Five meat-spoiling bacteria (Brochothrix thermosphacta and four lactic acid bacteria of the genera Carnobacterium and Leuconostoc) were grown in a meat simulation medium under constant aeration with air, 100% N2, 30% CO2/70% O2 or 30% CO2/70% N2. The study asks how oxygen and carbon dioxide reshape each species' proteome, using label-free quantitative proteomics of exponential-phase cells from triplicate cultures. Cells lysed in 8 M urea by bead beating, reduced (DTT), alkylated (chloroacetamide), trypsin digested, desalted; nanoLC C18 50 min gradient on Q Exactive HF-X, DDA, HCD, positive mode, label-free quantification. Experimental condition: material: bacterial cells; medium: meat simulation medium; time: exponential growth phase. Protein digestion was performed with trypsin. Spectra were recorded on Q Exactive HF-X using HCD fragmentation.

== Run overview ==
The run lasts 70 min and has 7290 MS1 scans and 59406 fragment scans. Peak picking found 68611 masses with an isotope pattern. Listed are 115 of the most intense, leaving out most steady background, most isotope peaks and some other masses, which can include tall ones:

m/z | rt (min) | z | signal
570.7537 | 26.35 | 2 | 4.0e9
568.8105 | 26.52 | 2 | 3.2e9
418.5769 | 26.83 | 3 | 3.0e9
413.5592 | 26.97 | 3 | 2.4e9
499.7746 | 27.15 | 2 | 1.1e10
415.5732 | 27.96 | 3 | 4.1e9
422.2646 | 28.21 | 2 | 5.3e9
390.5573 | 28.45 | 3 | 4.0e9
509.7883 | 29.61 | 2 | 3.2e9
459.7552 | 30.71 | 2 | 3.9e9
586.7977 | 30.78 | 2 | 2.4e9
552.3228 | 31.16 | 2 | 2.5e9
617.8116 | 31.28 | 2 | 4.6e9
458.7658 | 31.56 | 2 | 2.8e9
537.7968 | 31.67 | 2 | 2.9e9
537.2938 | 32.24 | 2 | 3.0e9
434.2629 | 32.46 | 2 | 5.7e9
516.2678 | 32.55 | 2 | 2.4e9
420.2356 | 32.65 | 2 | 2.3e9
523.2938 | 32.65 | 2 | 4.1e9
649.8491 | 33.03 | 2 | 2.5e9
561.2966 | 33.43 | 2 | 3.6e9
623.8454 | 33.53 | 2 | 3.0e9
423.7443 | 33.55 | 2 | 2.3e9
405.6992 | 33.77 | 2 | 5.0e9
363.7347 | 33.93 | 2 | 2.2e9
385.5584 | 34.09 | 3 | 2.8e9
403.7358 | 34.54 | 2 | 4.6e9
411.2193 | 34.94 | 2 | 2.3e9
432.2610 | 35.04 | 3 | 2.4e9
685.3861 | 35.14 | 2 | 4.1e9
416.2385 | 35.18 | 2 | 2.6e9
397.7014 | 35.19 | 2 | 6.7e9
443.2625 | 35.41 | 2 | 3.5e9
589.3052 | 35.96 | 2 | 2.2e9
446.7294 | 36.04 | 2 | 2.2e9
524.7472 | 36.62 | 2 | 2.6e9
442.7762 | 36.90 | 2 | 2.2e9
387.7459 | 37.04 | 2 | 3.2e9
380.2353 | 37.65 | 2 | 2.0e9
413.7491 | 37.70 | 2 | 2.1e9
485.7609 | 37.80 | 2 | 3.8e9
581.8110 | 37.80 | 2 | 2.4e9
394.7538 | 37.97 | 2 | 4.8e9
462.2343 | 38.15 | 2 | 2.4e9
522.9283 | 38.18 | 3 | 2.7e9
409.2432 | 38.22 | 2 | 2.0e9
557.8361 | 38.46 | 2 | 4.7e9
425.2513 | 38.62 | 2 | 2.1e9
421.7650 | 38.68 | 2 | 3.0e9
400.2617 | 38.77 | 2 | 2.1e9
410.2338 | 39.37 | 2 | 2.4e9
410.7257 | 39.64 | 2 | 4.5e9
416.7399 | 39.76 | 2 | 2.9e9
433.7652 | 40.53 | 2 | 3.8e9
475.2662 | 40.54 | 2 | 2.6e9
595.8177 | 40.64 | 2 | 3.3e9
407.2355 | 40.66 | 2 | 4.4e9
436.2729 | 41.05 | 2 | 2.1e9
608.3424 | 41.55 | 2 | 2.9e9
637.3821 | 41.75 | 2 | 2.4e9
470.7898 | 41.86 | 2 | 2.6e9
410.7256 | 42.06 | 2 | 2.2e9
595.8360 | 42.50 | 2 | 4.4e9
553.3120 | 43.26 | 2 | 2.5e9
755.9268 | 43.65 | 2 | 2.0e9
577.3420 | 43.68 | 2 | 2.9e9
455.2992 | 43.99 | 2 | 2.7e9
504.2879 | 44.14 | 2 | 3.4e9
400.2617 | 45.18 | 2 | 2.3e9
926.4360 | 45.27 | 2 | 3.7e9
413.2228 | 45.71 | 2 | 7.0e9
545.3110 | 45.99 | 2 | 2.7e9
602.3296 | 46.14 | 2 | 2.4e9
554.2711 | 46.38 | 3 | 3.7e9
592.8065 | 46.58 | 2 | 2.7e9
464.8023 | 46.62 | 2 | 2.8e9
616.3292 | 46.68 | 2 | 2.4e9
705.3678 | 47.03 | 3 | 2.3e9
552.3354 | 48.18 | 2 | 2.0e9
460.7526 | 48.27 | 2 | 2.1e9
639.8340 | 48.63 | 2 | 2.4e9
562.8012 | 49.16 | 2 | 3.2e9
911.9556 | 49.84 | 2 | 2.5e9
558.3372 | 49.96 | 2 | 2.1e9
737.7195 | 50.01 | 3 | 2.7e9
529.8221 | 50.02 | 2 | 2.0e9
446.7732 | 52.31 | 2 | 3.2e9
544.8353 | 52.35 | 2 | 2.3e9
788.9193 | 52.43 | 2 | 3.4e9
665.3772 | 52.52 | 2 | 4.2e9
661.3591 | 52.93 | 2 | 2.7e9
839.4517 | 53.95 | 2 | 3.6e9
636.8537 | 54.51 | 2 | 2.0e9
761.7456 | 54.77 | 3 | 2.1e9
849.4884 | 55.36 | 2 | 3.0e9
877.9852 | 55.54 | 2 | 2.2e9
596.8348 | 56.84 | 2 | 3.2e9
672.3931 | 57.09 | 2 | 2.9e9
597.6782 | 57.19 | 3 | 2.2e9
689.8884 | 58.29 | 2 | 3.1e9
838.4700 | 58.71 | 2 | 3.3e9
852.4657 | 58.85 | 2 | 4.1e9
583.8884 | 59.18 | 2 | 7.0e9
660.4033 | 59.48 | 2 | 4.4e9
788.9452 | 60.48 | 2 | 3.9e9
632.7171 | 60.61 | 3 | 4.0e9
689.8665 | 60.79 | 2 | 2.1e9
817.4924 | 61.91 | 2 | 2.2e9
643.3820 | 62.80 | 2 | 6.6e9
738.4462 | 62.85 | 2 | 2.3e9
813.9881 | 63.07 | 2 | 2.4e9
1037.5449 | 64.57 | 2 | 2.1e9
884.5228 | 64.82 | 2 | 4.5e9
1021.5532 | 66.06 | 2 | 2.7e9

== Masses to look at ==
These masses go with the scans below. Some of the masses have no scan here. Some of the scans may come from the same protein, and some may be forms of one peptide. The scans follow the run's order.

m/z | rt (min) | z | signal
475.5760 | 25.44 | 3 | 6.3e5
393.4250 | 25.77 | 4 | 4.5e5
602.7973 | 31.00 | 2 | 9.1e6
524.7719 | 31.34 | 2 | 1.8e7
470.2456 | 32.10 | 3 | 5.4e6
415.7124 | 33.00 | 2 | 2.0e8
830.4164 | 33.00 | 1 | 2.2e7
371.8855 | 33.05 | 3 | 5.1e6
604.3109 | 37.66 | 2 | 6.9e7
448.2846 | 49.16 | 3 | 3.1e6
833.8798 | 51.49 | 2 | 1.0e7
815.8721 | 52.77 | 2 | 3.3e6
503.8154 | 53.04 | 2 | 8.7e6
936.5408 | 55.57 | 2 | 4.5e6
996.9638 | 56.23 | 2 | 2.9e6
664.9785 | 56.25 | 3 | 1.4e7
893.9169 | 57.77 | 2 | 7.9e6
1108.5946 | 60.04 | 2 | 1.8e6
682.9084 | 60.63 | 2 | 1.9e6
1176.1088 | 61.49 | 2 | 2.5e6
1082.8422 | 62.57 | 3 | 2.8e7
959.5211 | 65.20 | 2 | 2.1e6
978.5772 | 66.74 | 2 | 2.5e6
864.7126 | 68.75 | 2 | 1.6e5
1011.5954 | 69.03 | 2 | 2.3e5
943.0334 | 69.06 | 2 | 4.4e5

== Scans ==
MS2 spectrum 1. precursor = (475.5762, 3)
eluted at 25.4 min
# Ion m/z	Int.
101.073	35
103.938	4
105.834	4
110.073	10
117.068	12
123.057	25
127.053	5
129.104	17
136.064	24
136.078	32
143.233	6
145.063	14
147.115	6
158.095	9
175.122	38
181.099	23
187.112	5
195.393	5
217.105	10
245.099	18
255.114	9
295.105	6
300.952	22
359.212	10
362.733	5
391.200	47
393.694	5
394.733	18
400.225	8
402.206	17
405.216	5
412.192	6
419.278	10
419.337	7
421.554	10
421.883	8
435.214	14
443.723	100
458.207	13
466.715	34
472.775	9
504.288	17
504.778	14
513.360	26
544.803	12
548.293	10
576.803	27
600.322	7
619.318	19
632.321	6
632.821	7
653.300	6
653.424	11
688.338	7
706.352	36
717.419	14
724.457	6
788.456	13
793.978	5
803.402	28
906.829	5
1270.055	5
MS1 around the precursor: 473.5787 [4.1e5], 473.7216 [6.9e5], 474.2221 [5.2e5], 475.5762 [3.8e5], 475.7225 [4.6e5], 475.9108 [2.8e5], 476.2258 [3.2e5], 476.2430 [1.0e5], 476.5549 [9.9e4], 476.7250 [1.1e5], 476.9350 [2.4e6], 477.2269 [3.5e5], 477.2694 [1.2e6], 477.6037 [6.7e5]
Peak annotations:
175.122	y1
101.073	imm Q
136.078	imm Y
576.803	y11²⁺
513.360	y4
394.733	y7²⁺
717.419	y6
504.778	y9²⁺
145.063	b2
788.456	y7
117.068	a2
544.803	y11-CH4SO²⁺
653.424	y6-CH4SO
548.293	y10²⁺
359.212	y6²⁺
255.114	b3-H2O
472.775	y9-CH4SO²⁺
158.095	y1-NH3
632.821	y12-NH3²⁺ 13C
632.321	y12-NH3²⁺
724.457	y7-CH4SO
362.733	y7-CH4SO²⁺
127.053	b2-H2O
Candidate: GSQGSGYAGM[+15.9949]PIKR
Est. probability: 0.99
From: tRNA(Ile)-lysidine synthase (tilS, A0A1D2LGT6)
Another precursor seems to contribute: M[+15.9949]PSDISER (2+), giving b2 245.099, y3 391.200, y4 504.288, y5 619.318, y6 706.352, y7 803.402

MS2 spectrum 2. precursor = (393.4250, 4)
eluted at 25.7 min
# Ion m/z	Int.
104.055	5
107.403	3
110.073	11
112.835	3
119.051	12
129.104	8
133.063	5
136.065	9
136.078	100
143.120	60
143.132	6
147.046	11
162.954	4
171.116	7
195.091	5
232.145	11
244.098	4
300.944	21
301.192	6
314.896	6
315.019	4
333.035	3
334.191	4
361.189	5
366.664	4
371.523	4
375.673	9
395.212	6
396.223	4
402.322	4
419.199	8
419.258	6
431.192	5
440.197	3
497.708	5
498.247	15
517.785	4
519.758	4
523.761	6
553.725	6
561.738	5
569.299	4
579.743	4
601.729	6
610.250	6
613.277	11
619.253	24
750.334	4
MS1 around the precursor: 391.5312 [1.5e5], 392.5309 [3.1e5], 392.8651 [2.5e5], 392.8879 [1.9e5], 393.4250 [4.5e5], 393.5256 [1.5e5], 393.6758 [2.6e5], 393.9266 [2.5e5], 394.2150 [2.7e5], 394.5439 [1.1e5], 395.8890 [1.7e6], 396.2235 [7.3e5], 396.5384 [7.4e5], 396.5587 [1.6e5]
Peak annotations:
136.078	imm Y
143.120	internal GI-CO
619.253	y10²⁺
498.247	y4
110.073	imm H
613.277	y5
232.145	y2
375.673	y6²⁺
171.116	internal GI
610.250	y10-H2O²⁺
431.192	b4-H2O
497.708	y8²⁺
361.189	y3
561.738	y9²⁺
750.334	y6
366.664	y6-H2O²⁺
244.098	internal DQ
440.197	y7²⁺
Candidate: YGIDQDEHN[+0.9840]HEGR
Est. probability: 0.99
From: Apurinic/apyrimidinic endonuclease (xth, A0A1D2LXK3)

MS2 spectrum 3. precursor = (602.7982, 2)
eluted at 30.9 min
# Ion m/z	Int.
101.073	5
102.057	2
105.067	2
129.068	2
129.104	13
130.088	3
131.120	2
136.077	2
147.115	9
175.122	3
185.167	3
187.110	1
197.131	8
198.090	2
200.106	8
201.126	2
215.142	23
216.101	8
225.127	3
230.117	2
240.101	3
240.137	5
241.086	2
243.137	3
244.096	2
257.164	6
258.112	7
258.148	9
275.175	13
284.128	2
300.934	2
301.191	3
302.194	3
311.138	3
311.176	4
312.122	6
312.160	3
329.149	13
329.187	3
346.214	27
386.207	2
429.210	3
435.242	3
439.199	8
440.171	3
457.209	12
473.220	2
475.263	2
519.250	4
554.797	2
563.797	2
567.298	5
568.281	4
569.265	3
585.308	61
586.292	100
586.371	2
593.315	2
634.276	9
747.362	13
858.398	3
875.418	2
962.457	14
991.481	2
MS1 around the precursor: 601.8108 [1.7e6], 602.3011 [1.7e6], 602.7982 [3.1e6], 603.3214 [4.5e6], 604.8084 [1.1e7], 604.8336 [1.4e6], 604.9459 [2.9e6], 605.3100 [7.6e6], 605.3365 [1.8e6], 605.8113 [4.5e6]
Peak annotations:
215.142	a2
962.457	y8
275.175	y2
747.362	y6
129.104	y1-H2O
258.148	y2-NH3
147.115	y1
634.276	y5
257.164	y2-H2O
101.073	imm Q
519.250	y4
311.176	internal ISQ-H2O
243.137	b2
312.160	b3-H2O
858.398	y7-NH3
329.187	internal ISQ
130.088	y1-NH3
225.127	b2-H2O
429.210	y7-H2O²⁺
473.220	y8-NH3²⁺
875.418	y7
102.057	a1
386.207	y3-H2O
Candidate: EISQLDDEQK
Est. probability: 0.99
From: Serine aminopeptidase S33 domain-containing protein (BTBSAS_10109, A0A2X0QBM5)

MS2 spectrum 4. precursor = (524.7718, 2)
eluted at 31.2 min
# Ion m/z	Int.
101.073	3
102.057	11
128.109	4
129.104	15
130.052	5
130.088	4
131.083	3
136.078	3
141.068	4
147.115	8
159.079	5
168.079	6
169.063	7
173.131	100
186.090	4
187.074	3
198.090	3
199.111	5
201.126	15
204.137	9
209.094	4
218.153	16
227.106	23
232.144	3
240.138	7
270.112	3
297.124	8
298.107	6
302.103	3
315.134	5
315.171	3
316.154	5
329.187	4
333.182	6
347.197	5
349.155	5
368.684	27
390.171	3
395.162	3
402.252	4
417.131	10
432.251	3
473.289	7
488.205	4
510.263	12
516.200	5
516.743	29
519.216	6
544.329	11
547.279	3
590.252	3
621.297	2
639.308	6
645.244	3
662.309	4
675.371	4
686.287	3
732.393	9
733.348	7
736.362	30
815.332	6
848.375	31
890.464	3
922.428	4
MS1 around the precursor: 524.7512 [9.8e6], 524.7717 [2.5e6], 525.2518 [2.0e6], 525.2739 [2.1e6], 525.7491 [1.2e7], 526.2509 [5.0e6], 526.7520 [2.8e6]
Peak annotations:
544.329	y6
732.393	y8
473.289	y5
159.079	b2
402.252	y4
141.068	b2-H2O
675.371	y7
890.464	y10
131.083	a2
198.090	b3-H2O
232.144	y2
Candidate: GTGTGMAAAVGR
Est. probability: 0.90
From: MFS transporter (niaP, A0A1D2KWC9)

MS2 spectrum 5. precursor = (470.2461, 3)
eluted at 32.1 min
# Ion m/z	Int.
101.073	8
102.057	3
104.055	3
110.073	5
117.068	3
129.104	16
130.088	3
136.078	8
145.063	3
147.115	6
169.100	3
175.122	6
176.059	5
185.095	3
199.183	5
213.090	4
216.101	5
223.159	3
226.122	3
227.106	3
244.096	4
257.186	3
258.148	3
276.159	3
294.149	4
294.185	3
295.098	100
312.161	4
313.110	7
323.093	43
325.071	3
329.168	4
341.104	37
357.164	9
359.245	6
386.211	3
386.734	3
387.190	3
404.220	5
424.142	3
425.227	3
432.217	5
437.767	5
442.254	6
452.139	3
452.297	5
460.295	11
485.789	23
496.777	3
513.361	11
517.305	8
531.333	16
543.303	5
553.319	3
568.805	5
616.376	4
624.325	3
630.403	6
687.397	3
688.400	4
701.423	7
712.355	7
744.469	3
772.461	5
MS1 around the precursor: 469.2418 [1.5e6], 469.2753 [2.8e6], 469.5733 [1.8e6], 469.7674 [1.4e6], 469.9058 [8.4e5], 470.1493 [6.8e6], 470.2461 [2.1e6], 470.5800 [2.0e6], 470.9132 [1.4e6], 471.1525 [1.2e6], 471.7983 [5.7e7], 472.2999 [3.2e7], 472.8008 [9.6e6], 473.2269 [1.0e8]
Compared with scan 1, the neutral mass is about 15.99 Da lighter. Recurring here: that scan's b2, y1 and y4. Moved by the same mass, divided by the ion's charge: scan 1's y6 to 701.423, y7 to 772.461, y7²⁺ to 386.734, y9²⁺ to 496.777, y11²⁺ to 568.805.
Peak annotations:
513.361	y4
136.078	imm Y
101.073	imm Q
701.423	y6
175.122	y1
772.461	y7
568.805	y11²⁺
386.734	y7²⁺
104.055	imm M
257.186	y4²⁺
145.063	b2
624.325	y12-NH3²⁺
496.777	y9²⁺
117.068	a2
Candidate: GSQGSGYAGMPIKR
Est. probability: 0.90
From: tRNA(Ile)-lysidine synthase (tilS, A0A1D2LGT6)

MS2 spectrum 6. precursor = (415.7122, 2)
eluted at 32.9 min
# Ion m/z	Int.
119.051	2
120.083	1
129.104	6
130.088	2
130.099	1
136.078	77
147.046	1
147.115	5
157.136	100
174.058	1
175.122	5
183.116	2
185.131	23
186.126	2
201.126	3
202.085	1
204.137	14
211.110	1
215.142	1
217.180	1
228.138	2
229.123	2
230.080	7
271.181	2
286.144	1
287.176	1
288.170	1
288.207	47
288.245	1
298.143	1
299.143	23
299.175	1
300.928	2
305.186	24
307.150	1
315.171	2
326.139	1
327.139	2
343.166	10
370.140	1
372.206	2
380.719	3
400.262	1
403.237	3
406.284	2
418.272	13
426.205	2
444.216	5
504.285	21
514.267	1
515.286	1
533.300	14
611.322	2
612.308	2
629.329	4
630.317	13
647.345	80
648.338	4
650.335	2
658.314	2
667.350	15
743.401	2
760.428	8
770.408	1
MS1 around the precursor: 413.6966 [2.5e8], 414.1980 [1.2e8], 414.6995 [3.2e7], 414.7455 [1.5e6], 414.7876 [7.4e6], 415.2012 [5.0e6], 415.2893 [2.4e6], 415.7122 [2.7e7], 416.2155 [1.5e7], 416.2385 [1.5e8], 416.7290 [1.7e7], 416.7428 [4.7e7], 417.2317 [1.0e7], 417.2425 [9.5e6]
Peak annotations:
136.078	imm Y
299.143	a2
504.285	y5
667.350	y6
129.104	y1-H2O
147.115	y1
327.139	b2
130.088	y1-NH3
426.205	b3
Candidate: YYVGSNK
Est. probability: 0.85
From: DUF5011 domain-containing protein (RAK27_13920, A0AAW9JSH0, Carnobacterium maltaromaticum)
Another precursor seems to contribute: ALNDLTGK (2+), giving b2 185.131, y2 204.137, b3 299.175, y3 305.186, y4 418.272, y5 533.300, y6 647.345, y7 760.428

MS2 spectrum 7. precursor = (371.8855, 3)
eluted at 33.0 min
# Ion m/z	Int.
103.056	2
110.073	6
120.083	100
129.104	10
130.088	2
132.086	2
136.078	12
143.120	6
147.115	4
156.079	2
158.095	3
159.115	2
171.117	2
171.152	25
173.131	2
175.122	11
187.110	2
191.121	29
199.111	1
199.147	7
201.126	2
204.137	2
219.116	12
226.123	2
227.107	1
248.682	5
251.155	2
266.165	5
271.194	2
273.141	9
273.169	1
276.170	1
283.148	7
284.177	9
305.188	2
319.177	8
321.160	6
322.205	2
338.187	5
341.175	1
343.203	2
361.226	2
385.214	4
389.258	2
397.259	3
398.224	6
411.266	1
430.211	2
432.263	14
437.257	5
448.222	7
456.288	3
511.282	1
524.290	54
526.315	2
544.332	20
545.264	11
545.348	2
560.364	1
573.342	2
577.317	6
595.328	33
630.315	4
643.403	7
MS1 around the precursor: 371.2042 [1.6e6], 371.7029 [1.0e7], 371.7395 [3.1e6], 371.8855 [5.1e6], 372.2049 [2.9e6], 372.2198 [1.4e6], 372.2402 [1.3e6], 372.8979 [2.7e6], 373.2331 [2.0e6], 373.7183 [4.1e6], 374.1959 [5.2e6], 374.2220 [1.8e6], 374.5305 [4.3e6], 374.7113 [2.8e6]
Peak annotations:
175.122	y1
273.141	y5²⁺
319.177	y3
448.222	y4
456.288	b4
158.095	y1-NH3
343.203	b3
430.211	y4-H2O
Candidate: VKDILPEGSR
Est. probability: 0.90
From: Serine aminopeptidase S33 domain-containing protein (BTBSAS_10109, A0A2X0QBM5)

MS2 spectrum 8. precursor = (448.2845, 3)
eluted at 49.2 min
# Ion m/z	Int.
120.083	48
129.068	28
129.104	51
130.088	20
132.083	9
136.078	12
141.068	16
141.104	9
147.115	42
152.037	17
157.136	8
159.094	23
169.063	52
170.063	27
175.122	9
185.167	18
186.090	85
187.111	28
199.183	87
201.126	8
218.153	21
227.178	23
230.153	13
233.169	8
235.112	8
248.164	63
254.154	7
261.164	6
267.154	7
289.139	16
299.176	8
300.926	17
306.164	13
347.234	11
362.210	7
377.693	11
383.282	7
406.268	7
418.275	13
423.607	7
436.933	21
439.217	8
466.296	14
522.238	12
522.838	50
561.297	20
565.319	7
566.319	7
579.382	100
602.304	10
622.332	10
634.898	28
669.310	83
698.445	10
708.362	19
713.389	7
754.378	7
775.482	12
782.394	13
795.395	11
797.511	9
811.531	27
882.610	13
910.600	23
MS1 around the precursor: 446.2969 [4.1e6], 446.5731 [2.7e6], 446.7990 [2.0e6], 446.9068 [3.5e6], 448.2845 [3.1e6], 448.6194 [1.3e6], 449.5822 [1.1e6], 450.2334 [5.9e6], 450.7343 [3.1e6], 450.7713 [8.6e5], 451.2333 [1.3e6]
Peak annotations:
579.382	y10²⁺
186.090	b2
248.164	y2
169.063	b2-NH3
129.104	y1-H2O
522.838	y9²⁺
120.083	imm F
147.115	y1
634.898	y11-NH3²⁺
130.088	y1-NH3
466.296	y8²⁺
230.153	y2-H2O
418.275	y4
775.482	y7
347.234	y3
201.126	y4-NH3²⁺
299.176	b3
383.282	internal LIR
Candidate: GQLIRPFLAVTK
Est. probability: 0.99
From: tRNA(Ile)-lysidine synthase (tilS, A0A1D2LGT6)

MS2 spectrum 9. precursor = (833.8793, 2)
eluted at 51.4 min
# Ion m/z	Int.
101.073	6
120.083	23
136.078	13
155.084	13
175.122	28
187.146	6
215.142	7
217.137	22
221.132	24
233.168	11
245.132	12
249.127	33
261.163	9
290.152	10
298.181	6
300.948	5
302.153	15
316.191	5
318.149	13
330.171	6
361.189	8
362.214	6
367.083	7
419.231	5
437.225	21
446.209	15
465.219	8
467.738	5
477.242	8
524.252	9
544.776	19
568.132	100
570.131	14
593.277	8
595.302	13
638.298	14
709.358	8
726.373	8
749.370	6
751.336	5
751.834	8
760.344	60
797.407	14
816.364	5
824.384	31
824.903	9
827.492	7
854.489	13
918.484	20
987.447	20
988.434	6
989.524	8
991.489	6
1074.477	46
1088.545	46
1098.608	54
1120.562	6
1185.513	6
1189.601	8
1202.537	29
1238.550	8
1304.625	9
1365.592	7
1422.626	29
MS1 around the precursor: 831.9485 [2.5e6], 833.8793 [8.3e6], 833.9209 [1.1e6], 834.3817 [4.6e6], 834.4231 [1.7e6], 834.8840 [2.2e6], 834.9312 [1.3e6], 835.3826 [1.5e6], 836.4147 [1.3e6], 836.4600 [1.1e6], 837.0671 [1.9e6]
Peak annotations:
760.344	y12²⁺
1074.477	y8
824.384	y6
1422.626	y11
1202.537	y9
175.122	y1
120.083	imm F
217.137	a2
437.225	a4
987.447	y7
446.209	internal PGYQ
302.153	b3
638.298	y5
318.149	internal PGY
136.078	imm Y
245.132	b2
290.152	y2
524.252	y4
465.219	b4
593.277	b5
751.834	y12-NH3²⁺
361.189	y3
1365.592	y10
1185.513	y9-NH3
101.073	imm Q
751.336	y12-H2O²⁺
Candidate: FPGYQSYWNYADR
Est. probability: 0.99
From: Apurinic/apyrimidinic endonuclease (xth, A0A1D2LXK3)

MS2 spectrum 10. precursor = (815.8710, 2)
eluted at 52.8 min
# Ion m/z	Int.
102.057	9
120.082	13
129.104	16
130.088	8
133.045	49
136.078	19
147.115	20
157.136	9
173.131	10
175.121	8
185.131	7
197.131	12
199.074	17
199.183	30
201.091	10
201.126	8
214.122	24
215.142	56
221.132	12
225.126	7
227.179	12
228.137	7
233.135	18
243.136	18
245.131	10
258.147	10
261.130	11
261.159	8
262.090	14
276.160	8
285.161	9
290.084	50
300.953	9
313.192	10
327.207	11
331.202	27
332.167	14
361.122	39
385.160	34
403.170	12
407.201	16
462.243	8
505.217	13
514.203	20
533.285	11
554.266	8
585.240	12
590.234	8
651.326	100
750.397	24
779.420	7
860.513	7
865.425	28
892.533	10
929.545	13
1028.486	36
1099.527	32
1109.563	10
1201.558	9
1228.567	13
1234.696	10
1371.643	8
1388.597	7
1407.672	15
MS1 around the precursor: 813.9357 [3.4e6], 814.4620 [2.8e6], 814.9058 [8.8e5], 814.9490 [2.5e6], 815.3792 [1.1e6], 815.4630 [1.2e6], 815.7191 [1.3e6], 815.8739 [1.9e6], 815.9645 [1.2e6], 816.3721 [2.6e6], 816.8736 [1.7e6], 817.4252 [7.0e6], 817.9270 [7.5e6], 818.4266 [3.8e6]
Peak annotations:
651.326	y5
215.142	a2
290.084	internal C[+57.0215]E
133.045	imm C(cam)
361.122	internal C[+57.0215]EA
1028.486	y8
385.160	b3-H2O
1099.527	y9
865.425	y7
750.397	y6
514.203	b4-H2O
147.115	y1
136.078	imm Y
243.136	b2
407.201	y3
129.104	y1-H2O
262.090	internal C[+57.0215]E-CO
1228.567	y10
505.217	internal PFME
120.082	imm F
197.131	internal VP
585.240	b5-H2O
403.170	b3
258.147	y2-H2O
201.091	internal EA
245.131	internal PF
102.057	a1
276.160	y2
130.088	y1-NH3
554.266	y4
225.126	b2-H2O
1388.597	y11
Candidate: EIC[+57.0215]EAYDVPFMEK
Est. probability: 0.99
From: tRNA(Ile)-lysidine synthase (tilS, A0A1D2LGT6)

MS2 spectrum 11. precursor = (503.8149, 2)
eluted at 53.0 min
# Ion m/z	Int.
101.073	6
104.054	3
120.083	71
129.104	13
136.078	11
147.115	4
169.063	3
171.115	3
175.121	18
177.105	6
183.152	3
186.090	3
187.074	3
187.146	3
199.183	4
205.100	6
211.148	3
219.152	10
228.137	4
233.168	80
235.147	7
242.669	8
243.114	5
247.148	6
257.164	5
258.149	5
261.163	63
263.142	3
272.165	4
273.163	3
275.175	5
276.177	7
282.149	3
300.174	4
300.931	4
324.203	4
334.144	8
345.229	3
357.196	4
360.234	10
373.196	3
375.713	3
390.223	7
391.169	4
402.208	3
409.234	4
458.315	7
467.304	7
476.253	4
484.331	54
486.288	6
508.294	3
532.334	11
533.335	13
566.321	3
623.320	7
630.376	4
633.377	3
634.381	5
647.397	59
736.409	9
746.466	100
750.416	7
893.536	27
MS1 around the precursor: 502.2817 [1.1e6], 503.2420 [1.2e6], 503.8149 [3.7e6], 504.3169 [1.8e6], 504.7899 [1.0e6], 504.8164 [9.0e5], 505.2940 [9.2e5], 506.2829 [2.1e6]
Peak annotations:
746.466	y6
233.168	a2
120.083	imm F
261.163	b2
647.397	y5
484.331	y4
893.536	y7
175.121	y1
136.078	imm Y
219.152	internal FV-CO
360.234	b3
242.669	y4²⁺
467.304	y4-NH3
235.147	internal VY-CO
247.148	internal FV
257.164	y2-NH3
324.203	y5²⁺
630.376	y5-NH3
263.142	internal VY
211.148	internal PI
183.152	internal PI-CO
Candidate: IFVYPIVR
Est. probability: 0.99
From: Nitrogen-regulated PII-like regulator protein (glnK, A0A1D2LXF0)

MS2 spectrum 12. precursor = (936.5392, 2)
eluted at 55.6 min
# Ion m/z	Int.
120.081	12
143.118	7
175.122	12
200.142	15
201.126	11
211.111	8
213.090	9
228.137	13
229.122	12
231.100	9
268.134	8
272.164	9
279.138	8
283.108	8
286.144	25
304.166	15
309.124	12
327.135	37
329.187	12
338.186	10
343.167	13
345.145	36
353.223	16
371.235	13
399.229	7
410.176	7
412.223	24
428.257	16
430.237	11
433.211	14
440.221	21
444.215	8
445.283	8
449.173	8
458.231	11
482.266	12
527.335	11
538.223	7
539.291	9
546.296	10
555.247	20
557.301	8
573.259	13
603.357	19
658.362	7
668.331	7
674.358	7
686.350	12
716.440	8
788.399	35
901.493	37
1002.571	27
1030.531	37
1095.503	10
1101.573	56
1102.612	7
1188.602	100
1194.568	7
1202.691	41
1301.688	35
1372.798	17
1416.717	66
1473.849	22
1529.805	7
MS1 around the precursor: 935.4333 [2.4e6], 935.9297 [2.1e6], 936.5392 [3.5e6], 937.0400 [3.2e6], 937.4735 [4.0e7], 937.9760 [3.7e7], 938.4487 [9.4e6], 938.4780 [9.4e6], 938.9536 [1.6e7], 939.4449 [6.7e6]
Peak annotations:
1202.691	y12
1002.571	y10
286.144	b3
1473.849	y15
603.357	y6
1372.798	y14
428.257	y4-NH3
371.235	y3-NH3
229.122	b2
329.187	internal GITG
482.266	b5-H2O
201.126	a2
539.291	b6-H2O
272.164	internal GIT
268.134	b3-H2O
557.301	b6
716.440	y7
211.111	b2-H2O
445.283	y4
399.229	b4
Candidate: EVGITGITVTNALGTGLQK
Est. probability: 0.99
From: Nitrogen-regulated PII-like regulator protein (glnK, A0A1D2LXF0)

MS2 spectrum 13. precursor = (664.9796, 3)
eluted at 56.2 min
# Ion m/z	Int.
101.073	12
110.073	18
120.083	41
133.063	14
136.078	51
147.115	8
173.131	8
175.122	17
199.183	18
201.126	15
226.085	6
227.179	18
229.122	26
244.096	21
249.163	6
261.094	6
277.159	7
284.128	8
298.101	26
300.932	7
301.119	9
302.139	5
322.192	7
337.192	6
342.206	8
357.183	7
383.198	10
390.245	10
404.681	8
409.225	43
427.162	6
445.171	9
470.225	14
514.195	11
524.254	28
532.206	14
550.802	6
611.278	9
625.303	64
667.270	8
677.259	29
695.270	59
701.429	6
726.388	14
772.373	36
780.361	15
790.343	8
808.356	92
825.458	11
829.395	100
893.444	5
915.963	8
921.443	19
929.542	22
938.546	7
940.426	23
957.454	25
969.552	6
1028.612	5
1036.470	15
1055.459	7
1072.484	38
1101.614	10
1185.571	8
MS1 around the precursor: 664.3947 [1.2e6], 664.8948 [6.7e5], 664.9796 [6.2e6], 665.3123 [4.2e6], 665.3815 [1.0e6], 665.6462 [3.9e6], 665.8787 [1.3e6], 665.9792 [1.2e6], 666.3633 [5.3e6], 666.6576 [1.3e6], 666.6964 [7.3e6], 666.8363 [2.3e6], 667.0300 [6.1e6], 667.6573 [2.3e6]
Peak annotations:
829.395	y7
808.356	b6
625.303	y5
695.270	b5
136.078	imm Y
409.225	y3
120.083	imm F
1072.484	y9
772.373	y6
677.259	b5-H2O
524.254	y4
298.101	b2
229.122	internal LD
957.454	y8
940.426	y8-NH3
244.096	internal DQ
921.443	b7
199.183	internal LL-CO
227.179	internal LL
110.073	imm H
175.122	y1
780.361	a6
1036.470	b8
201.126	internal LD-CO
532.206	b4
470.225	y8-H2O²⁺
101.073	imm Q
514.195	b4-H2O
390.245	internal YLL
611.278	b10²⁺
301.119	internal DQG
445.171	b3
342.206	internal LLD
1185.571	y10
790.343	b6-H2O
404.681	b6²⁺
1055.459	y9-NH3
322.192	y2
357.183	internal LDQ
277.159	internal YL
427.162	b3-H2O
249.163	internal YL-CO
893.444	a7
Candidate: HC[+57.0215]FSYLLDQGFTDSFR
Est. probability: 0.99
From: Apurinic/apyrimidinic endonuclease (xth, A0A1D2LXK3)

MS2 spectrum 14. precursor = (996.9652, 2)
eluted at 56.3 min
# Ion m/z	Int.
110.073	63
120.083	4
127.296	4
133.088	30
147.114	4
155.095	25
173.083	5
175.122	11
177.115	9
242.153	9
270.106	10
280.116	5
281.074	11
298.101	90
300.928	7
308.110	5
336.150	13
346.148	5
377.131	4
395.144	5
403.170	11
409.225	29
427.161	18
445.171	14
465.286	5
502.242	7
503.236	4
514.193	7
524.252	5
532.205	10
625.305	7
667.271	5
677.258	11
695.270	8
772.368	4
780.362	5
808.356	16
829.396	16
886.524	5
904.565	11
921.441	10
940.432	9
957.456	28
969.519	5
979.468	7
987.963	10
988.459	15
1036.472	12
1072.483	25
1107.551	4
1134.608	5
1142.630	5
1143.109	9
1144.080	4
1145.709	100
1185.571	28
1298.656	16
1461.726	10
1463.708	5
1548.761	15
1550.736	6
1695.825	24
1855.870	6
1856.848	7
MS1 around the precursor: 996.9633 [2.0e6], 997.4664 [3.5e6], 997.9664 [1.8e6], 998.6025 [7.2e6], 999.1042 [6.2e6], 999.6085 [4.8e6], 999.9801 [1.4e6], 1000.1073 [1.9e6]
Same neutral mass as scan 13, in a different charge state and at about the same time. Recurring here: that scan's y3, y4, y5, y6, y7, y8, y9 and y10.
Peak annotations:
298.101	b2
110.073	imm H
409.225	y3
957.456	y8
1185.571	y10
1072.483	y9
1695.825	y14
427.161	b3-H2O
808.356	b6
1298.656	y11
829.396	y7
988.459	precursor-NH3²⁺
1548.761	y13
445.171	b3
1036.472	b8
677.258	b5-H2O
175.122	y1
532.205	b4
270.106	a2
1461.726	y12
987.963	precursor-H2O²⁺
921.441	b7
940.432	y8-NH3
695.270	b5
625.305	y5
514.193	b4-H2O
1855.870	y15
308.110	internal C[+57.0215]F
667.271	a5
395.144	internal C[+57.0215]FS
780.362	a6
280.116	internal C[+57.0215]F-CO
524.252	y4
772.368	y6
120.083	imm F
377.131	internal C[+57.0215]FS-H2O
Candidate: HC[+57.0215]FSYLLDQGFTDSFR
Est. probability: 0.99
From: Apurinic/apyrimidinic endonuclease (xth, A0A1D2LXK3)

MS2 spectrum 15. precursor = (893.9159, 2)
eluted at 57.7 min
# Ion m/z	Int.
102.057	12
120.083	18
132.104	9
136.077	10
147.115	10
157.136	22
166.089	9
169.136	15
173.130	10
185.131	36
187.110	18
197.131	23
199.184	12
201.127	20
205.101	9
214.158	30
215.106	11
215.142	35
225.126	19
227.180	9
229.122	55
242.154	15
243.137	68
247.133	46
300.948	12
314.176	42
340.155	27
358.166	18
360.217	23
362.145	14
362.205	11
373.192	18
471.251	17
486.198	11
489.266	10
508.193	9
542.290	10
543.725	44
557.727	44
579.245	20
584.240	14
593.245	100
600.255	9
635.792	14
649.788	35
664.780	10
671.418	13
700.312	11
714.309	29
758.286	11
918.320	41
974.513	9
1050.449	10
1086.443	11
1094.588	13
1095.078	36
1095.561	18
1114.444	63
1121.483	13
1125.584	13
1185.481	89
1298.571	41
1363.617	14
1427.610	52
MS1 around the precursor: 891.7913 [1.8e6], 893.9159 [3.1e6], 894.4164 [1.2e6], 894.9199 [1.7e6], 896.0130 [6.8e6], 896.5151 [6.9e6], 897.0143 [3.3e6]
Peak annotations:
593.245	b11²⁺
1185.481	b11
243.137	internal LE
1114.444	b10
229.122	y2-H2O
1427.610	b13
247.133	y2
557.727	b10²⁺
314.176	internal ALE
1298.571	b12
918.320	b8
185.131	internal AL
649.788	b12²⁺
215.142	internal LE-CO
714.309	b13²⁺
340.155	internal EID-H2O
360.217	y3
197.131	internal PV
157.136	internal AL-CO
225.126	internal LE-H2O
358.166	internal EID
187.110	a2
471.251	y4-H2O
169.136	internal PV-CO
584.240	b11-H2O²⁺
362.145	b3
1363.617	b13-CH4SO
1121.483	b11-CH4SO
102.057	imm E
1086.443	a10
758.286	b7
215.106	b2
1050.449	b10-CH4SO
489.266	y4
508.193	b9²⁺
132.104	y1
Candidate: DVM[+15.9949]GSDHC[+57.0215]PVALEIDL
Est. probability: 0.99
From: Apurinic/apyrimidinic endonuclease (xth, A0A1D2LXK3)

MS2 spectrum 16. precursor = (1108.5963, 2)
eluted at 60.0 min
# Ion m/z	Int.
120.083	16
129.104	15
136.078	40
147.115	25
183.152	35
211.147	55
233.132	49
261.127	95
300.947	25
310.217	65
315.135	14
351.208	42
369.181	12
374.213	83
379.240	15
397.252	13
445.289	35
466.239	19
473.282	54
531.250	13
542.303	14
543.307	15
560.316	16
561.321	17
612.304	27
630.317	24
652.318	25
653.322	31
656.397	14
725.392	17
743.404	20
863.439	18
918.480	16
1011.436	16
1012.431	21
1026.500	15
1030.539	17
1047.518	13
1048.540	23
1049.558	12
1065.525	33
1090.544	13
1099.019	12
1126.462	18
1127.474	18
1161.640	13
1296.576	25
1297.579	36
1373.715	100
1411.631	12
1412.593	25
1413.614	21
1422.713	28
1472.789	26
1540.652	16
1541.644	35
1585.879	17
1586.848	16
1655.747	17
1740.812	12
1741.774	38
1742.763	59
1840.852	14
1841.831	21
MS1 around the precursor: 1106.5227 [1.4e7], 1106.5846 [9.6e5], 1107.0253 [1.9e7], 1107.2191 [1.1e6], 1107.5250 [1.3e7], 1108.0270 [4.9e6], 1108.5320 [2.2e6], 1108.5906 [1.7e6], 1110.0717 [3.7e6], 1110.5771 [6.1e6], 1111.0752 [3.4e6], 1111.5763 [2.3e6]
Peak annotations:
1373.715	y12
612.304	b7-H2O
1472.789	y13
147.115	y1
630.317	b7
1048.540	y9
743.404	b8
1585.879	y14
1030.539	y9-H2O
725.392	b8-H2O
120.083	imm F
129.104	y1-H2O
1161.640	y10
531.250	b6
369.181	b4-H2O
Candidate: ETGVSGVIVPDLPFEENATLK via the M+1 peak
Est. probability: 0.90
From: Tryptophan synthase alpha chain (trpA, A0A1D2LZE9)

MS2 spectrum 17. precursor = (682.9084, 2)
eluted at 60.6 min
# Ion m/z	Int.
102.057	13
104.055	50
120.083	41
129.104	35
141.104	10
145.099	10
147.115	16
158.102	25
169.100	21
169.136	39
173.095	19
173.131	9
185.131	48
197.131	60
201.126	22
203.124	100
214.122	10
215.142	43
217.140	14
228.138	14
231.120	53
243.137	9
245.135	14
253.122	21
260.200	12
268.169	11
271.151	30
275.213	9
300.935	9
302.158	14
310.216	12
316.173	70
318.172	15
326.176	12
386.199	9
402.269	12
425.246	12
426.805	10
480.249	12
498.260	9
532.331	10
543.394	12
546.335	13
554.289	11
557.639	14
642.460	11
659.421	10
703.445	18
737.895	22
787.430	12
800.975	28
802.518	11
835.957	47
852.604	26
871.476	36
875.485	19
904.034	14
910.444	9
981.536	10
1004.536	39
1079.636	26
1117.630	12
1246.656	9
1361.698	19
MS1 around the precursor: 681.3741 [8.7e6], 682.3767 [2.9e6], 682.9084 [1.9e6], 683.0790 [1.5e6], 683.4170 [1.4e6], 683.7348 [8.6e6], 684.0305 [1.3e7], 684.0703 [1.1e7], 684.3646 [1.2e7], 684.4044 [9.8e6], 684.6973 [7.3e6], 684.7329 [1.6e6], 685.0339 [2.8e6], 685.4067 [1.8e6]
Peak annotations:
1079.636	y9
173.095	b2
268.169	b3-H2O
145.099	a2
Candidate: TAIPALYAIYLR
Est. probability: 0.25
From: MFS transporter (niaP, A0A1D2KWC9), if the peptide is right

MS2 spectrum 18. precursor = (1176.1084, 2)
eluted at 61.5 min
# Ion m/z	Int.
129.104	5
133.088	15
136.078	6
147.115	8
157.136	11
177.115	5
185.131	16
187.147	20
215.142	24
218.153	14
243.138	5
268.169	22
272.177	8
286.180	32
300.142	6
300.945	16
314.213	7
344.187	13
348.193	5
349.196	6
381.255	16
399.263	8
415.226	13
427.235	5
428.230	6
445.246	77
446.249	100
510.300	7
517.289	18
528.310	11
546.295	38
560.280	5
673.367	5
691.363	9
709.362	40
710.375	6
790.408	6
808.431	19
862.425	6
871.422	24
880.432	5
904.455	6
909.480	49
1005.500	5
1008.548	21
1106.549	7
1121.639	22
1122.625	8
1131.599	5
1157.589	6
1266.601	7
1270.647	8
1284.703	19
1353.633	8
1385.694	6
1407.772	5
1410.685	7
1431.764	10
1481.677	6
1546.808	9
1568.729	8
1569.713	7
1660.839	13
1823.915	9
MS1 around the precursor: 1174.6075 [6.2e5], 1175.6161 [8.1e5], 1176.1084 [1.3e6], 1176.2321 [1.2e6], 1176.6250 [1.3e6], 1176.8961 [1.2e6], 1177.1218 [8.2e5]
Peak annotations:
445.246	y4
909.480	y8
709.362	y6
546.295	y5
286.180	b3
215.142	internal IT
1121.639	y10
268.169	b3-H2O
1008.548	y9
187.147	internal IT-CO
1284.703	y11
808.431	y7
381.255	b4-H2O
185.131	b2
1660.839	y14
344.187	internal TLE
528.310	b5
157.136	a2
1431.764	y12
1823.915	y15
1546.808	y13
399.263	b4
147.115	y1
510.300	b5-H2O
314.213	internal LVT
136.078	imm Y
129.104	y1-H2O
243.138	internal LE
427.235	y4-H2O
673.367	b6-H2O
348.193	y3
Candidate: AITLEYNDFYLVTVYTPNSK
Est. probability: 0.99
From: Apurinic/apyrimidinic endonuclease (xth, A0A1D2LXK3)

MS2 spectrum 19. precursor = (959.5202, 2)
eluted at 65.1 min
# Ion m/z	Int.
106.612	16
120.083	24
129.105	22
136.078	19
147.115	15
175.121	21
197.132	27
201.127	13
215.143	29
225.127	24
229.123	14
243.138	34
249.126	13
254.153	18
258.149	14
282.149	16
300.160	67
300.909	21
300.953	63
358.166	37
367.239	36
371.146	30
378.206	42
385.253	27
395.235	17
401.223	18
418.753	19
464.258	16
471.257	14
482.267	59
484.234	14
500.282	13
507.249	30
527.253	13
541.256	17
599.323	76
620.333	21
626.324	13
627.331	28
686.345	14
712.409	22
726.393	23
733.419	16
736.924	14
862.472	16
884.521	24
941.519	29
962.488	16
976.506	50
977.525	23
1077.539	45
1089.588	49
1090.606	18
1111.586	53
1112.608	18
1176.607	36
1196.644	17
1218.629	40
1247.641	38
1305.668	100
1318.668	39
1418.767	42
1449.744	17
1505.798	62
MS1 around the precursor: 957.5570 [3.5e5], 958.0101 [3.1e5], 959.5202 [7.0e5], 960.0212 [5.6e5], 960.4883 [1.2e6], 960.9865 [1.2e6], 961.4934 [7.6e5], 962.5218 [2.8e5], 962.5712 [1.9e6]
Peak annotations:
1305.668	y12
300.160	b3
1505.798	y14
482.267	b5-H2O
976.506	y9
1089.588	y10
378.206	y4
1418.767	y13
1218.629	y11
243.138	b2
507.249	y5
215.143	a2
225.127	b2-H2O
129.105	y1-H2O
620.333	y6
395.235	b4-H2O
733.419	y7
282.149	b3-H2O
862.472	y8
147.115	y1
258.149	internal GLS
500.282	b5
Candidate: ELGLSLSEINELLESGSK
Est. probability: 0.99
From: HTH merR-type domain-containing protein (CNY62_12250, A0A1D2LW98)
Another precursor seems to contribute: IDELMAAVDSYIPTPER (2+), giving y1 175.121, b2 229.123, b3 358.166, y3 401.223, y5 599.323, y6 712.409, y9 1077.539, y10 1176.607, y11 1247.641

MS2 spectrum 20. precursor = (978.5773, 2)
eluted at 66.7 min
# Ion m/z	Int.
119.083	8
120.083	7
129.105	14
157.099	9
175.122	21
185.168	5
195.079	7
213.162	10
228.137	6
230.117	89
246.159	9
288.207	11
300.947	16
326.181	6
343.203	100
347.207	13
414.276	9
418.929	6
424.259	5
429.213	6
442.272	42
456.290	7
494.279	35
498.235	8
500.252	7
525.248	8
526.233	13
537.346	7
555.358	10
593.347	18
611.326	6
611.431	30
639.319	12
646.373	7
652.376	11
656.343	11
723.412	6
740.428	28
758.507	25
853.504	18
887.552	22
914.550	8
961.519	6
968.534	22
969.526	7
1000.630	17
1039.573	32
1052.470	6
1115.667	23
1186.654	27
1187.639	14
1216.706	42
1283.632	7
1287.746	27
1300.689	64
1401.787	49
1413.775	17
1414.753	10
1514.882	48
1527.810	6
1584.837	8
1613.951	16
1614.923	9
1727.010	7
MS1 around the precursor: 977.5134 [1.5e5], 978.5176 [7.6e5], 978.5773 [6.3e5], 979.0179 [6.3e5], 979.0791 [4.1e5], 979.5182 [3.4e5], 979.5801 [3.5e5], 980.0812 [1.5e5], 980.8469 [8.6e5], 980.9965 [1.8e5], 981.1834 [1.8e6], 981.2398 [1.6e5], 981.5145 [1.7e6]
Peak annotations:
343.203	b3
230.117	b2
1401.787	y12
1514.882	y13
1216.706	y10
442.272	b4
611.431	y5
1287.746	y11
758.507	y6
1115.667	y9
887.552	y7
175.122	y1
1000.630	y8
1613.951	y14
652.376	b6-NH3
288.207	y2
213.162	internal LV
555.358	b5
414.276	a4
120.083	imm F
1727.010	y15
537.346	b5-H2O
723.412	b7-NH3
326.181	b3-NH3
185.168	internal LV-CO
424.259	b4-H2O
Candidate: TQLVLNATDIEFPLIIR
Est. probability: 0.99
From: tRNA(Ile)-lysidine synthase (tilS, A0A1D2LGT6)
Another precursor seems to contribute: GVAGSGNINFADLFVFTAR (2+), giving b2 157.099, b3 228.137, y2 246.159, y3 347.207, b6 429.213, y4 494.279, y5 593.347, b8 656.343, y7 853.504, y8 968.534, y9 1039.573, y11 1300.689, y12 1413.775, y13 1527.810, y14 1584.837

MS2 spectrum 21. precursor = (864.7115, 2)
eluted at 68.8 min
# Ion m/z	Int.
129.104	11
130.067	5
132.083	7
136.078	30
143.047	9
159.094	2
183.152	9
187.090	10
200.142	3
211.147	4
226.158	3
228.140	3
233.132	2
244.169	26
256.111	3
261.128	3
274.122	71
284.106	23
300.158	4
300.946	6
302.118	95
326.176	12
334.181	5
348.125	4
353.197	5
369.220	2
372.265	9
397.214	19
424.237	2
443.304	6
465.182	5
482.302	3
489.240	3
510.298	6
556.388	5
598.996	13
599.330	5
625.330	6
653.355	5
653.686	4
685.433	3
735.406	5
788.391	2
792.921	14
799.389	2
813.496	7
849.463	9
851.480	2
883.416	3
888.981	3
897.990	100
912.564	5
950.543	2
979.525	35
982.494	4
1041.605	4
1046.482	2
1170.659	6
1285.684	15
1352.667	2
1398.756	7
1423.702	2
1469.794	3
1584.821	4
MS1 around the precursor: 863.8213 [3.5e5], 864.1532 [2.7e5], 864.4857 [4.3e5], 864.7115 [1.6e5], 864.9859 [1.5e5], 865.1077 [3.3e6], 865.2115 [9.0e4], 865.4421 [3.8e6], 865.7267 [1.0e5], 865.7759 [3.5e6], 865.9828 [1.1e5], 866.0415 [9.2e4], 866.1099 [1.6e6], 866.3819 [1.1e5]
Peak annotations: no ion series assigned
Candidate: no confident match

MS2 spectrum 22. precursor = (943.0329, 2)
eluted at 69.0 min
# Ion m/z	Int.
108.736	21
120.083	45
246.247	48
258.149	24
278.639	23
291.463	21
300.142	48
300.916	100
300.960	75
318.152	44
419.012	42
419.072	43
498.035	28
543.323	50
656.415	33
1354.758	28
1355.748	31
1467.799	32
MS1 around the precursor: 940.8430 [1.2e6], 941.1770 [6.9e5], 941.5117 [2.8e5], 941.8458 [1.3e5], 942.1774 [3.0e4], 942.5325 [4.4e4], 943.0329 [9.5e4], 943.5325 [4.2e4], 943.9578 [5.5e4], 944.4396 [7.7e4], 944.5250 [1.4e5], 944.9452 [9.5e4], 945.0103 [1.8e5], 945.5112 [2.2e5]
Peak annotations: no ion series assigned
Candidate: unknown

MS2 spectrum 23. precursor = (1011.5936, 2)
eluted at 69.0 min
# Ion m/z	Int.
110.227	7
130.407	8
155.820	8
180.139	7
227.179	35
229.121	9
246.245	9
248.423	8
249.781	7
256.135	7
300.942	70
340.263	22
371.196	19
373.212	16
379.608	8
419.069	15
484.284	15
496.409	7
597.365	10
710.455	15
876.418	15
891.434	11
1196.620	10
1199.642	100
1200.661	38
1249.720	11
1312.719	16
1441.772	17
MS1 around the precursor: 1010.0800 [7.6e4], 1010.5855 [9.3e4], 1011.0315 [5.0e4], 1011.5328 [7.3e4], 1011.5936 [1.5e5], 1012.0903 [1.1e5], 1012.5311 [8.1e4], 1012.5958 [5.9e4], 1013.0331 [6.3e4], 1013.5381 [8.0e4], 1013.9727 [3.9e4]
Peak annotations:
1199.642	y10
227.179	b2
340.263	b3
371.196	internal LQE
1441.772	y12
1312.719	y11
876.418	y7
484.284	internal LLQE
710.455	b6
Candidate: ILLLQELPLITIEDNER
Est. probability: 0.90
From: HTH merR-type domain-containing protein (CNY62_12250, A0A1D2LW98)

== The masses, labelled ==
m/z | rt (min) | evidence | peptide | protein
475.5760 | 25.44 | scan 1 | GSQGSGYAGM[+15.9949]PIKR | tilS
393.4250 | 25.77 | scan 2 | YGIDQDEHN[+0.9840]HEGR | xth
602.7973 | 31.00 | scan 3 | EISQLDDEQK | Serine aminopeptidase S33 domain-containing protein (A0A2X0QBM5)
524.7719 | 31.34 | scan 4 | GTGTGMAAAVGR | niaP
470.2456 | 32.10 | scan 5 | GSQGSGYAGMPIKR | tilS
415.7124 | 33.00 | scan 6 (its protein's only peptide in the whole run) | YYVGSNK | DUF5011 domain-containing protein (A0AAW9JSH0) (rests on one peptide)
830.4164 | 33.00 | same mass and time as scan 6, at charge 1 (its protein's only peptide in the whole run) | YYVGSNK | DUF5011 domain-containing protein (A0AAW9JSH0) (rests on one peptide)
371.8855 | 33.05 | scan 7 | VKDILPEGSR | Serine aminopeptidase S33 domain-containing protein (A0A2X0QBM5)
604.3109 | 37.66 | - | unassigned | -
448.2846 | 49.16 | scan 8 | GQLIRPFLAVTK | tilS
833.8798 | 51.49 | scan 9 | FPGYQSYWNYADR | xth
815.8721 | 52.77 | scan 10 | EIC[+57.0215]EAYDVPFMEK | tilS
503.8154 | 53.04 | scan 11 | IFVYPIVR | glnK
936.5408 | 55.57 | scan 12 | EVGITGITVTNALGTGLQK | glnK
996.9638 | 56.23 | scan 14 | HC[+57.0215]FSYLLDQGFTDSFR | xth
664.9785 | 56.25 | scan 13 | HC[+57.0215]FSYLLDQGFTDSFR | xth
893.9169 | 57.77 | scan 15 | DVM[+15.9949]GSDHC[+57.0215]PVALEIDL | xth
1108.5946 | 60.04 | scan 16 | ETGVSGVIVPDLPFEENATLK via the M+1 peak | trpA
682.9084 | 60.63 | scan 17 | TAIPALYAIYLR (only a guess) | niaP, if the peptide is right
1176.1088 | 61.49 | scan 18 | AITLEYNDFYLVTVYTPNSK | xth
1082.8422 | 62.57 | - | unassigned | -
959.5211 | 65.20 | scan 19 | ELGLSLSEINELLESGSK | HTH merR-type domain-containing protein (A0A1D2LW98)
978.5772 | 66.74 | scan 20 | TQLVLNATDIEFPLIIR | tilS
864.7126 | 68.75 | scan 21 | unassigned | -
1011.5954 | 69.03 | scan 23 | ILLLQELPLITIEDNER | HTH merR-type domain-containing protein (A0A1D2LW98)
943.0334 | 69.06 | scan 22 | unassigned | -

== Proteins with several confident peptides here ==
- Scans 1, 5, 8, 10 and 20: 4 peptides of tRNA(Ile)-lysidine synthase (tilS, A0A1D2LGT6). These scans cover residues 72-84, 143-156, 161-172 and 371-387 of its 462 residues.
- Scans 2, 9, 13, 14, 15 and 18: 5 peptides of Apurinic/apyrimidinic endonuclease (xth, A0A1D2LXK3). These scans cover residues 47-59, 78-110, 172-187 and 236-251 of its 251 residues.
- Scans 3 and 7: 2 peptides of Serine aminopeptidase S33 domain-containing protein (BTBSAS_10109, A0A2X0QBM5). These scans cover residues 134-143 and 211-220 of its 260 residues.
- Scans 11 and 12: 2 peptides of Nitrogen-regulated PII-like regulator protein (glnK, A0A1D2LXF0). These scans cover residues 28-46 and 97-104 of its 118 residues.
- Scans 19 and 23: 2 peptides of HTH merR-type domain-containing protein (CNY62_12250, A0A1D2LW98). These scans cover residues 60-77 and 207-223 of its 240 residues.